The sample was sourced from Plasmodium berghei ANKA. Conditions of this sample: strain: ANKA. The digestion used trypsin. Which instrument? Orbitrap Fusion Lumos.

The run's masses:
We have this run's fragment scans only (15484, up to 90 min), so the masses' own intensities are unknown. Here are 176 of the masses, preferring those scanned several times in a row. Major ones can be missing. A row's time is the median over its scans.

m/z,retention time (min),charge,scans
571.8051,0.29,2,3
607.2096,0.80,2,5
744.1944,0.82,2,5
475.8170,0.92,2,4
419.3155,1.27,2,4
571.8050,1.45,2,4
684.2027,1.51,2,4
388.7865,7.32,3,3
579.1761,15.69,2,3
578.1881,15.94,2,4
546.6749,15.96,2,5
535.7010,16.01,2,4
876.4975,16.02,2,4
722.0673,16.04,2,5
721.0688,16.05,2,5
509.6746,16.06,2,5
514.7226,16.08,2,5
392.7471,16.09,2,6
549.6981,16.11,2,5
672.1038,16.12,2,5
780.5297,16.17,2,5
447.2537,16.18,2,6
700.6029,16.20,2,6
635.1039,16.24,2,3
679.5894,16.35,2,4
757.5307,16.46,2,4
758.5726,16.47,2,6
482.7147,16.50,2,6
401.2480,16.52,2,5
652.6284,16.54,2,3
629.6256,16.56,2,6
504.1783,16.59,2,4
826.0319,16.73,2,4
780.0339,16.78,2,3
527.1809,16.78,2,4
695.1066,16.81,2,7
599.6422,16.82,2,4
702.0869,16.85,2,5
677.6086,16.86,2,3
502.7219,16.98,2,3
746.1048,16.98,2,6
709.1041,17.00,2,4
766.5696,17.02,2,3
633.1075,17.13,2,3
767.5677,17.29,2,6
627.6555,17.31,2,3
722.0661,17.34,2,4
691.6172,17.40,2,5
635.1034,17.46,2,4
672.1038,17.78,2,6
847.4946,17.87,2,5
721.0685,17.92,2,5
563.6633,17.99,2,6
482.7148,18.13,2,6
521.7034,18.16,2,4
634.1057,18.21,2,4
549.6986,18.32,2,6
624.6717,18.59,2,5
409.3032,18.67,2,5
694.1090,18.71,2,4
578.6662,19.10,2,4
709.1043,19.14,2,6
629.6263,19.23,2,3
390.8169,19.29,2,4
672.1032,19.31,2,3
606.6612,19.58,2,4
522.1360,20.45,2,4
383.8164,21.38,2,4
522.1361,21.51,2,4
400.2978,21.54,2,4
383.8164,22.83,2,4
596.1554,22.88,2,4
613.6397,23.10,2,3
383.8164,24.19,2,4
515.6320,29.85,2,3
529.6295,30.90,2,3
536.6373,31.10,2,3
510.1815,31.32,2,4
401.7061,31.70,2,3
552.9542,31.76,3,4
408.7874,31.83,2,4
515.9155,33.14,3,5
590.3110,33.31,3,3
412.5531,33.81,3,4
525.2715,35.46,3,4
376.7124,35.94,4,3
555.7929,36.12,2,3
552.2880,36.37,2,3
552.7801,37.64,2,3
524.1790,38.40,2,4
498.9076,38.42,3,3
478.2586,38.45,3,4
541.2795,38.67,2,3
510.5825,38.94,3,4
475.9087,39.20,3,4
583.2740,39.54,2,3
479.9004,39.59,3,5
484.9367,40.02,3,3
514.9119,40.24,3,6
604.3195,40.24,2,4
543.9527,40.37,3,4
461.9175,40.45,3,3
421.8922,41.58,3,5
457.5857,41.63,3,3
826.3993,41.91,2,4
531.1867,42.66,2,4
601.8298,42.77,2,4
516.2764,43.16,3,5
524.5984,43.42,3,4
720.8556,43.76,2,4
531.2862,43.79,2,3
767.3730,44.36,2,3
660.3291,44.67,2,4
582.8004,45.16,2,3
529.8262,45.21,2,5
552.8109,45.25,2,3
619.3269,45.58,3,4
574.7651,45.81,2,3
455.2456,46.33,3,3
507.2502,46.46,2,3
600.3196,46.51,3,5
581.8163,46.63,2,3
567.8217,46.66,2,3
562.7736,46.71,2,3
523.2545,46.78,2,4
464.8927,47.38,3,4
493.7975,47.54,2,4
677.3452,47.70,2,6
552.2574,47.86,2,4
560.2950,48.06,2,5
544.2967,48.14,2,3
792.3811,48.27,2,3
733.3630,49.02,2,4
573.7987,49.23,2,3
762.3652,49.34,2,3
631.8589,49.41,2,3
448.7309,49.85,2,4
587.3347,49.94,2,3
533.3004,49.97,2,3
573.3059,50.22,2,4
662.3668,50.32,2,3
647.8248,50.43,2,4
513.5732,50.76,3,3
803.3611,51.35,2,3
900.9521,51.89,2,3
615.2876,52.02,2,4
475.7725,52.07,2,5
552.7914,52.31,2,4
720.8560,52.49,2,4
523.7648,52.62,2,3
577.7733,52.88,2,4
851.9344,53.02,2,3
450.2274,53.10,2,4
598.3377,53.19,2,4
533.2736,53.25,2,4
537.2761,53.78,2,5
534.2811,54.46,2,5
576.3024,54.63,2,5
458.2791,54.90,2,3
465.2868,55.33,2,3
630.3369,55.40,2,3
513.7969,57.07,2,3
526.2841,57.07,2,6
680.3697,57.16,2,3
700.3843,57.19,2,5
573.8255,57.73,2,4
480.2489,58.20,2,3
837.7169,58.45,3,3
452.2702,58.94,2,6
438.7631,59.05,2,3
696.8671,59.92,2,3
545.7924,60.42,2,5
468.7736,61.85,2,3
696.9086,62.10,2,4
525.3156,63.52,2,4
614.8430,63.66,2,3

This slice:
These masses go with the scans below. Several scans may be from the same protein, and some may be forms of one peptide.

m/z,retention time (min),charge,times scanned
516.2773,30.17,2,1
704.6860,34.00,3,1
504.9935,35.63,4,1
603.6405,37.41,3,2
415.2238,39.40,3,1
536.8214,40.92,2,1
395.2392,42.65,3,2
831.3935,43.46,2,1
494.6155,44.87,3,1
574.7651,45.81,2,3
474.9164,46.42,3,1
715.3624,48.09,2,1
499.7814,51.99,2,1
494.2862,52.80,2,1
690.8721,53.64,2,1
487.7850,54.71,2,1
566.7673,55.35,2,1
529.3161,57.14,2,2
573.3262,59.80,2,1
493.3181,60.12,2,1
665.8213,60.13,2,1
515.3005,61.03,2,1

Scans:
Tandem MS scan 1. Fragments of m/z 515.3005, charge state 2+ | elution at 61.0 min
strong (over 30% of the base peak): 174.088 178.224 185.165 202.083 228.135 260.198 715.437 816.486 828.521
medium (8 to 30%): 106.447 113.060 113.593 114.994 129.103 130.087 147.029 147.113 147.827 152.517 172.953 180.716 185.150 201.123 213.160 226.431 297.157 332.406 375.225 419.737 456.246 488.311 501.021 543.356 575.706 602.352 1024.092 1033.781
Best match: NSLNILDIK
ID confidence: 99%
Marked peaks: 129.103 = y1-H2O, 130.087 = y1-NH3, 147.113 = y1, 174.088 = a2, 202.083 = b2, 260.198 = y2, 297.157 = b3-H2O, 375.225 = y3, 456.246 = NILD internal, 488.311 = y4, 715.437 = y6, 828.521 = y7

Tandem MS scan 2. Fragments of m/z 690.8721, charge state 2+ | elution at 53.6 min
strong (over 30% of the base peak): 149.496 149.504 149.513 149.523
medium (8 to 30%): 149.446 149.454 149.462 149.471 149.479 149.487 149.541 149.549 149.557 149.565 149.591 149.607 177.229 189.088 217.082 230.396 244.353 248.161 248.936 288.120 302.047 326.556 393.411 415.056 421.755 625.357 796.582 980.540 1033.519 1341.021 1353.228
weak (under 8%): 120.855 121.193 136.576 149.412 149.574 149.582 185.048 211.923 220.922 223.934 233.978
Best match: SEALNQITYITK
ID confidence: 90%
Marked peaks: 189.088 = a2, 217.082 = b2, 248.161 = y2, 288.120 = b3, 625.357 = y5, 980.540 = y8

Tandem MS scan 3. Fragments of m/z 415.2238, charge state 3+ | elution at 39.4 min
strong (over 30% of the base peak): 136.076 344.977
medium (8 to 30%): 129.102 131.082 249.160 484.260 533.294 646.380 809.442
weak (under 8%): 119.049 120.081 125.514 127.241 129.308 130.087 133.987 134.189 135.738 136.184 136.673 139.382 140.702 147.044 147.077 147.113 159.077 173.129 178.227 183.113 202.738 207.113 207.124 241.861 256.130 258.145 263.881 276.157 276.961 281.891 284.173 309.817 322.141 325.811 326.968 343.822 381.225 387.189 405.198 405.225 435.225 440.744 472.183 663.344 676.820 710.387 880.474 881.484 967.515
Best match: YISAYLKEEK
ID confidence: 99%
Marked peaks: 129.102 = y1-H2O, 130.087 = y1-NH3, 131.082 = SA-CO internal, 136.076 = Y immonium, 147.113 = y1, 159.077 = SA internal, 249.160 = a2, 258.145 = y2-H2O, 276.157 = y2, 322.141 = SAY internal, 387.189 = y3-H2O, 405.198 = y3, 405.225 = y6^2+, 435.225 = b4, 440.744 = y7^2+, 484.260 = y8^2+, 533.294 = y4, 646.380 = y5, 809.442 = y6, 880.474 = y7, 967.515 = y8

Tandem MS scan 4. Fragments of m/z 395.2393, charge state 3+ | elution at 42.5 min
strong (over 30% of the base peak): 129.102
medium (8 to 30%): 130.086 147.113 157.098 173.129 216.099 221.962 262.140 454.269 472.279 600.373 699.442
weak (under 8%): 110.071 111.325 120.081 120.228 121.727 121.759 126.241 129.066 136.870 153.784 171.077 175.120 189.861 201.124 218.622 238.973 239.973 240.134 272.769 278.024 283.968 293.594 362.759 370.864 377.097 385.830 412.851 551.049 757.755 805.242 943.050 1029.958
Best match: GVAGSLVKPLDK
ID confidence: 99%
Marked peaks: 129.066 = AG internal, 129.102 = a2, 130.086 = y1-NH3, 147.113 = y1, 157.098 = b2, 173.129 = SL-CO internal, 201.124 = SL internal, 216.099 = AGS internal, 262.140 = y2, 454.269 = y4-H2O, 472.279 = y4, 600.373 = y5, 699.442 = y6

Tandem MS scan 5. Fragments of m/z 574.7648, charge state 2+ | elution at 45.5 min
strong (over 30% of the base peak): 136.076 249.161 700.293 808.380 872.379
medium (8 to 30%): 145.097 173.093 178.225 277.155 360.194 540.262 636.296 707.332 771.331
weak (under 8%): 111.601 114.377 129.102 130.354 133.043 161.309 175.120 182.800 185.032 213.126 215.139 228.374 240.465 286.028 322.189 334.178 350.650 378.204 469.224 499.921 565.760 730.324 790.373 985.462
Best match: YLTAC(cam)AM(ox)FR
ID confidence: 99%
Marked peaks: 133.043 = C(cam) immonium, 136.076 = Y immonium, 145.097 = TA-CO internal, 173.093 = TA internal, 175.120 = y1, 215.139 = LT internal, 249.161 = a2, 277.155 = b2, 322.189 = y2, 350.650 = y5^2+, 360.194 = b3-H2O, 378.204 = b3, 469.224 = y3, 540.262 = y4, 565.760 = prec-H2O^2+, 636.296 = y5-CH4SO, 700.293 = y5, 707.332 = y6-CH4SO, 771.331 = y6, 808.380 = y7-CH4SO, 872.379 = y7, 985.462 = y8

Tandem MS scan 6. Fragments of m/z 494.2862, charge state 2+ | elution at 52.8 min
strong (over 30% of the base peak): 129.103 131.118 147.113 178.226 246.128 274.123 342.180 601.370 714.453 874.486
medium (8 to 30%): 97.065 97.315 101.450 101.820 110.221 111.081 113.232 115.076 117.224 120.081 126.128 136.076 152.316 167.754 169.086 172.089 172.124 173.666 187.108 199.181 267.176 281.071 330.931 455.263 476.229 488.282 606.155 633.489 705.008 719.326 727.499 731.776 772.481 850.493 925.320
Best match: IC(cam)ILNNIK
ID confidence: 90%
Marked peaks: 129.103 = y1-H2O, 147.113 = y1, 246.128 = a2, 274.123 = b2, 342.180 = LNN internal, 455.263 = ILNN internal, 488.282 = y4, 601.370 = y5, 714.453 = y6, 874.486 = y7

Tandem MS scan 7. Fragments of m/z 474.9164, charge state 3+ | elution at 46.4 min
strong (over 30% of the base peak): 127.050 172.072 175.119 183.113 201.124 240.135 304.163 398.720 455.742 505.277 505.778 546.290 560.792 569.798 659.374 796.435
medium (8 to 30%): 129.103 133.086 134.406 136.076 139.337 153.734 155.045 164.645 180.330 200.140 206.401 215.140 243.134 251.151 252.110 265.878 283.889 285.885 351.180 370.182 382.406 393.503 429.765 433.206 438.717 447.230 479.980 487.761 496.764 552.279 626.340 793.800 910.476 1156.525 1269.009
Best match: GNIEVNHLIEER
ID confidence: 99%
Marked peaks: 155.045 = b2-NH3, 172.072 = b2, 175.119 = y1, 215.140 = IE-CO internal, 243.134 = IE internal, 251.151 = HL internal, 252.110 = NH internal, 304.163 = y2, 351.180 = VNH internal, 398.720 = y6^2+, 433.206 = y3, 447.230 = y7-NH3^2+, 455.742 = y7^2+, 496.764 = y8-NH3^2+, 505.277 = y8^2+, 505.778 = y8^2+ isotope, 546.290 = y4, 560.792 = y9-H2O^2+, 569.798 = y9^2+, 626.340 = y10^2+, 659.374 = y5, 796.435 = y6, 910.476 = y7

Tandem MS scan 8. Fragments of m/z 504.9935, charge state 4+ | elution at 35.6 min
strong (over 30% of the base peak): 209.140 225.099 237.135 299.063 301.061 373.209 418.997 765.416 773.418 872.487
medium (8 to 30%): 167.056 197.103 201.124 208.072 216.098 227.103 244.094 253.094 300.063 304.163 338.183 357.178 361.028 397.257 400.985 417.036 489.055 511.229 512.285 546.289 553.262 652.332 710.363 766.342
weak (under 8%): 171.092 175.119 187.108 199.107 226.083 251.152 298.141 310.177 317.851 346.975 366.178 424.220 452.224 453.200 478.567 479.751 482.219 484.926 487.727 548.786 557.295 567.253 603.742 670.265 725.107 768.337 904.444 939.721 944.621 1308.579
Best match: SHINDNSHIFHNDIPEK
ID confidence: 99%
Marked peaks: 187.108 = y3^2+, 197.103 = a2, 225.099 = b2, 338.183 = b3, 373.209 = y3, 452.224 = b4, 453.200 = b8^2+, 511.229 = b13^3+, 567.253 = b5, 766.342 = b13^2+, 768.337 = b7

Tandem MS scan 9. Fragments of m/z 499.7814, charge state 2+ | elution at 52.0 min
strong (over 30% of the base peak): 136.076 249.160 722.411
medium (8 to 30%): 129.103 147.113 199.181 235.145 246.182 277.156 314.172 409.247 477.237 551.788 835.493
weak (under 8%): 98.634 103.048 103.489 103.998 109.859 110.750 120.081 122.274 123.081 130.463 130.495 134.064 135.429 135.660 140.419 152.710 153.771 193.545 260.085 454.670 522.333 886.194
Best match: YLAEIYVK
ID confidence: 99%
Marked peaks: 129.103 = y1-H2O, 136.076 = Y immonium, 147.113 = y1, 246.182 = y2, 249.160 = a2, 277.156 = b2, 314.172 = LAE internal, 409.247 = y3, 477.237 = b4, 522.333 = y4, 722.411 = y6, 835.493 = y7

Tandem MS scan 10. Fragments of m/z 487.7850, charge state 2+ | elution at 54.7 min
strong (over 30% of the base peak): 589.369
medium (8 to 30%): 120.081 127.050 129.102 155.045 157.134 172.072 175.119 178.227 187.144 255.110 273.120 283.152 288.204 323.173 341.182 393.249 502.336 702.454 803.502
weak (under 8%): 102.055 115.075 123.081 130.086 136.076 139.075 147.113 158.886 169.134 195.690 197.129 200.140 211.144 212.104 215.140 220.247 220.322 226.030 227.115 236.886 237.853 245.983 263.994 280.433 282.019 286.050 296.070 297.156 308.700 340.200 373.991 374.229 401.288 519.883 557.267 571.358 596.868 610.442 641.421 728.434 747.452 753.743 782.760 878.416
Best match: GNTLSTLLR
ID confidence: 99%
Marked peaks: 155.045 = b2-NH3, 172.072 = b2, 175.119 = y1, 187.144 = TL-CO internal, 197.129 = TL-H2O internal, 215.140 = TL internal, 255.110 = b3-H2O, 273.120 = b3, 288.204 = y2, 393.249 = y7-H2O^2+, 401.288 = y3, 502.336 = y4, 571.358 = y5-H2O, 589.369 = y5, 702.454 = y6, 803.502 = y7

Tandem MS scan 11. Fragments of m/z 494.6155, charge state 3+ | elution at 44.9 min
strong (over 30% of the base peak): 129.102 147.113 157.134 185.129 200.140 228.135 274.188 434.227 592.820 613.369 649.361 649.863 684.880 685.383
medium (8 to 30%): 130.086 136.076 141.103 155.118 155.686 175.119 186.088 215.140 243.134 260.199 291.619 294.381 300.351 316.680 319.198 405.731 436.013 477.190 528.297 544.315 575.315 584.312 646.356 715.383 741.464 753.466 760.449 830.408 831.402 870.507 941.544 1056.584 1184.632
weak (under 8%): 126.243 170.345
Best match: IAIENAEKPIEVR
ID confidence: 99%
Marked peaks: 157.134 = a2, 175.119 = y1, 185.129 = b2, 186.088 = NA internal, 215.140 = IE-CO internal, 243.134 = IE internal, 274.188 = y2, 528.297 = y9^2+, 592.820 = y10^2+, 613.369 = y5, 649.361 = y11^2+, 684.880 = y12^2+, 685.383 = y12^2+ isotope, 741.464 = y6, 870.507 = y7, 941.544 = y8, 1184.632 = y10

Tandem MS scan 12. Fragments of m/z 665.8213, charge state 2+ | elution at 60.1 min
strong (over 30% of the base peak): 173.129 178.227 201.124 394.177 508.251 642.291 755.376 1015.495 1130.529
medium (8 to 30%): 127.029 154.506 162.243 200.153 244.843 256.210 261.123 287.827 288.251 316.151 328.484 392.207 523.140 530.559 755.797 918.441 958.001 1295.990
Best match: SLDPYLTFC(cam)SK
ID confidence: 99%
Marked peaks: 173.129 = a2, 201.124 = b2, 261.123 = PY internal, 316.151 = b3, 394.177 = y3, 508.251 = y8^2+, 642.291 = y5, 755.376 = y6, 918.441 = y7, 1015.495 = y8, 1130.529 = y9

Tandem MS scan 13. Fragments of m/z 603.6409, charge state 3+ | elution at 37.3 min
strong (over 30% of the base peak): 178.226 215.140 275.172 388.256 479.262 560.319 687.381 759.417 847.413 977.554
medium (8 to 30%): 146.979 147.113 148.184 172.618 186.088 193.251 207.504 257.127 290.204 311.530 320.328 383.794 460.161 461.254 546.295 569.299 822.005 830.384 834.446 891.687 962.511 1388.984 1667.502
Best match: EIVHVQAGQC(cam)GNQIGAK
ID confidence: 90%
Marked peaks: 147.113 = y1, 186.088 = GQ internal, 215.140 = a2, 257.127 = QAG internal, 275.172 = y3, 388.256 = y4, 460.161 = QC(cam)GN internal, 461.254 = b4-H2O, 479.262 = b4, 560.319 = b5-H2O, 687.381 = y7, 759.417 = b7-H2O, 830.384 = y8-NH3, 834.446 = b8, 847.413 = y8, 962.511 = b9

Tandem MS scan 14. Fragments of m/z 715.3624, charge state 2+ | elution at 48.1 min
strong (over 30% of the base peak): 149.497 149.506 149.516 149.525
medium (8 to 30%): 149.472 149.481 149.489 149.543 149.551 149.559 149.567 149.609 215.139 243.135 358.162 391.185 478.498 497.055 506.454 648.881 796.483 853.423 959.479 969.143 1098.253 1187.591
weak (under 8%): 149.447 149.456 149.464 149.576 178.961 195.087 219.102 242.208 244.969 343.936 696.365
Best match: IEDINNNIIDEK
ID confidence: 90%
Marked peaks: 215.139 = a2, 243.135 = b2, 358.162 = b3, 391.185 = y3, 959.479 = y8, 1187.591 = y10

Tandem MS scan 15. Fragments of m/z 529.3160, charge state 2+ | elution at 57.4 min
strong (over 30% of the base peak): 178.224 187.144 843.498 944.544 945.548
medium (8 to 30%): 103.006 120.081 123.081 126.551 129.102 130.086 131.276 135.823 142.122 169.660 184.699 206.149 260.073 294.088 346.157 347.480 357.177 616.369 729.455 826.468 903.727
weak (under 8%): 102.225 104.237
Best match: ITNINELLK
ID confidence: 95%
Marked peaks: 129.102 = y1-H2O, 130.086 = y1-NH3, 187.144 = a2, 357.177 = INE internal, 616.369 = y5, 729.455 = y6, 826.468 = y7-NH3, 843.498 = y7, 944.544 = y8, 945.548 = y8 isotope

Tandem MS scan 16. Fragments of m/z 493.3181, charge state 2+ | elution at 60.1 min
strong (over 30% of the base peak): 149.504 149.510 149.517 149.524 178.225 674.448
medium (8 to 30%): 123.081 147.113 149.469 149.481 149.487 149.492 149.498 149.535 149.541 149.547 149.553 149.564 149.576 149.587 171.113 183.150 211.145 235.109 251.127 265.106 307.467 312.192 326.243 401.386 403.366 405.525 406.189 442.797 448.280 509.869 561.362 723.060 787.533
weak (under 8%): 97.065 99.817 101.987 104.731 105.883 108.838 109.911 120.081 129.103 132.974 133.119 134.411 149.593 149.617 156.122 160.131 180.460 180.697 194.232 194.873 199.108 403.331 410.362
Best match: TPILLTSLK
ID confidence: 99%
Marked peaks: 129.103 = y1-H2O, 147.113 = y1, 171.113 = a2, 199.108 = b2, 312.192 = b3, 442.797 = y8^2+, 448.280 = y4, 561.362 = y5, 674.448 = y6, 787.533 = y7

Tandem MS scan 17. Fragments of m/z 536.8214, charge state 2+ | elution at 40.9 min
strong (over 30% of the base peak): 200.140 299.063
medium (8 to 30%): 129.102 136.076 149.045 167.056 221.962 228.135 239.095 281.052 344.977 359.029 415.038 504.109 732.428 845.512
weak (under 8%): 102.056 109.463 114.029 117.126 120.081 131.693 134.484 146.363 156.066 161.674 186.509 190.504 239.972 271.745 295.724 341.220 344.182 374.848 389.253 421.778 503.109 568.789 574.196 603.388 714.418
Best match: NLIETLNKK
ID confidence: 98%
Marked peaks: 102.056 = E immonium, 129.102 = y1-H2O, 200.140 = a2, 228.135 = b2, 341.220 = b3, 344.182 = IET internal, 389.253 = y3, 603.388 = y5, 714.418 = y6-H2O, 732.428 = y6, 845.512 = y7

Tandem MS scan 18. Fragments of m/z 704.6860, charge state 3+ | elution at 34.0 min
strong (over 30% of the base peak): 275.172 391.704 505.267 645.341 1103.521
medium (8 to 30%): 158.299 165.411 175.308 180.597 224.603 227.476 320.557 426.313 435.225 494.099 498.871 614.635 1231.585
Best match: M(ox)REIVHVQAGQC(cam)GNQIGAK
ID confidence: 90%
Marked peaks: 275.172 = y3, 391.704 = b6^2+, 505.267 = b8^2+, 645.341 = b5, 1103.521 = y11, 1231.585 = y12

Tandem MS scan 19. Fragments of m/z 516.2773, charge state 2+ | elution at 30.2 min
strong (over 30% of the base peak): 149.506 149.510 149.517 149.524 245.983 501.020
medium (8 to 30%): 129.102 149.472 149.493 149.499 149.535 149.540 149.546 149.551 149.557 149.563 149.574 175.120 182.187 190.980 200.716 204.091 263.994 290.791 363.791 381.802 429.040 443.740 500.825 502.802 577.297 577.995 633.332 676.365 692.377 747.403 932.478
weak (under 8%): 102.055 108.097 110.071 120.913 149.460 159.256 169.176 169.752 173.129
Best match: VGQAVSDVTR
ID confidence: 90%
Marked peaks: 129.102 = a2, 175.120 = y1, 577.297 = y5, 676.365 = y6, 747.403 = y7, 932.478 = y9

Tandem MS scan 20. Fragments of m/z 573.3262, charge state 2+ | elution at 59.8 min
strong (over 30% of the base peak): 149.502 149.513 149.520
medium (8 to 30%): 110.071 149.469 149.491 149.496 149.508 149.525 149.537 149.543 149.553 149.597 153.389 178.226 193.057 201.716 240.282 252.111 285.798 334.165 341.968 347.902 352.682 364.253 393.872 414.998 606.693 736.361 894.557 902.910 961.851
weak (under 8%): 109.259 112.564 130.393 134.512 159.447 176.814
Best match: no confident match

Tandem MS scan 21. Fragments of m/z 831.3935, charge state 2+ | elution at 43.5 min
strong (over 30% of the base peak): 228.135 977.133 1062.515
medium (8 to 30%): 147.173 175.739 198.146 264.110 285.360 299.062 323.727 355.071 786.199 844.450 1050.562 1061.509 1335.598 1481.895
Best match: INVNC(cam)TEENDNVLK
ID confidence: 60%
Could also be: none of these [40%]
Marked peaks: 228.135 = b2, 1061.509 = y9, 1062.515 = y9 isotope, 1335.598 = y11

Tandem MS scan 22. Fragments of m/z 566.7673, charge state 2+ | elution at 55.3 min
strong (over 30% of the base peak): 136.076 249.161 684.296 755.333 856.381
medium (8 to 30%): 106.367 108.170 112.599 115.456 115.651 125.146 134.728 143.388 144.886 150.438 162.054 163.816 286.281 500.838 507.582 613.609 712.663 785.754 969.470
Relative to scan 5, this peptide measures about 16.00 Da lighter. Moved by the same mass: scan 5's y5 to 684.296, y6 to 755.333, y7 to 856.381, y8 to 969.470.
Best match: YLTAC(cam)AMFR
ID confidence: 99%
Marked peaks: 136.076 = Y immonium, 249.161 = a2, 684.296 = y5, 755.333 = y6, 856.381 = y7, 969.470 = y8

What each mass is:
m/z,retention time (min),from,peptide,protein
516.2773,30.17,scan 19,VGQAVSDVTR,"VPS13 domain-containing protein, putative (A0A509AQW2)"
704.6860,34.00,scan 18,M(ox)REIVHVQAGQC(cam)GNQIGAK,Tubulin beta chain (A0A509ATN3)
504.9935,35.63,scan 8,SHINDNSHIFHNDIPEK,"TOM1-like protein, putative (A0A509AU43)"
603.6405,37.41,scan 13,EIVHVQAGQC(cam)GNQIGAK,Tubulin beta chain (A0A509ATN3)
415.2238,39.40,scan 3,YISAYLKEEK,"VPS13 domain-containing protein, putative (A0A509AQW2)"
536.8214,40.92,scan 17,NLIETLNKK,Uncharacterized protein (A0A509ATM0)
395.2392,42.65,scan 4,GVAGSLVKPLDK,"VPS13 domain-containing protein, putative (A0A509AQW2)"
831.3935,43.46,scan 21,INVNC(cam)TEENDNVLK (uncertain),"TOM1-like protein, putative (A0A509AU43), if the peptide is right"
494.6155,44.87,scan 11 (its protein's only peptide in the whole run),IAIENAEKPIEVR,"CUGBP Elav-like family member 2, putative (A0A509AL59) (rests on one peptide)"
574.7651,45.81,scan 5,YLTAC(cam)AM(ox)FR,Tubulin beta chain (A0A509ATN3)
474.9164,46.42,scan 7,GNIEVNHLIEER,Uncharacterized protein (A0A509ATM0)
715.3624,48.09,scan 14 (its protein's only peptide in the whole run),IEDINNNIIDEK,Uncharacterized protein (A0A509AJ41) (rests on one peptide)
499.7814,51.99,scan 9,YLAEIYVK,Uncharacterized protein (A0A509AMK9)
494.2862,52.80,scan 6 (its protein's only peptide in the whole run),IC(cam)ILNNIK,Rab-GAP TBC domain-containing protein (A0A509AN48) (rests on one peptide)
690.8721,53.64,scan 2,SEALNQITYITK,Uncharacterized protein (A0A509ATM0)
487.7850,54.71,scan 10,GNTLSTLLR,"VPS13 domain-containing protein, putative (A0A509AQW2)"
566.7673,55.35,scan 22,YLTAC(cam)AMFR,Tubulin beta chain (A0A509ATN3)
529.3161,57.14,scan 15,ITNINELLK,"VPS13 domain-containing protein, putative (A0A509AQW2)"
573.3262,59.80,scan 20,unknown,-
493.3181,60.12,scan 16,TPILLTSLK,"VPS13 domain-containing protein, putative (A0A509AQW2)"
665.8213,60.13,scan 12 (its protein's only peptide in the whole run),SLDPYLTFC(cam)SK,"Rab GTPase activator, putative (A0A509ANV5) (rests on one peptide)"
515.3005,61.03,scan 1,NSLNILDIK,"VPS13 domain-containing protein, putative (A0A509AQW2)"

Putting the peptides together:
- Scans 1, 3, 4, 10, 15, 16 and 19: 7 peptides of VPS13 domain-containing protein, putative (PBANKA_1359300, A0A509AQW2). These scans cover residues 767-775, 1236-1245, 1530-1538, 2569-2577, 3775-3783 and 5227-5248 of its 5434 residues.
- Scans 2, 7 and 17: 3 peptides of Uncharacterized protein (PBANKA_1360800, A0A509ATM0). These scans cover residues 5-16, 793-801 and 841-852 of its 1194 residues.
- Scans 5, 13, 18 and 22: 3 peptides of Tubulin beta chain (PBANKA_1206900, A0A509ATN3). These scans cover residues 1-19 and 310-318 of its 445 residues.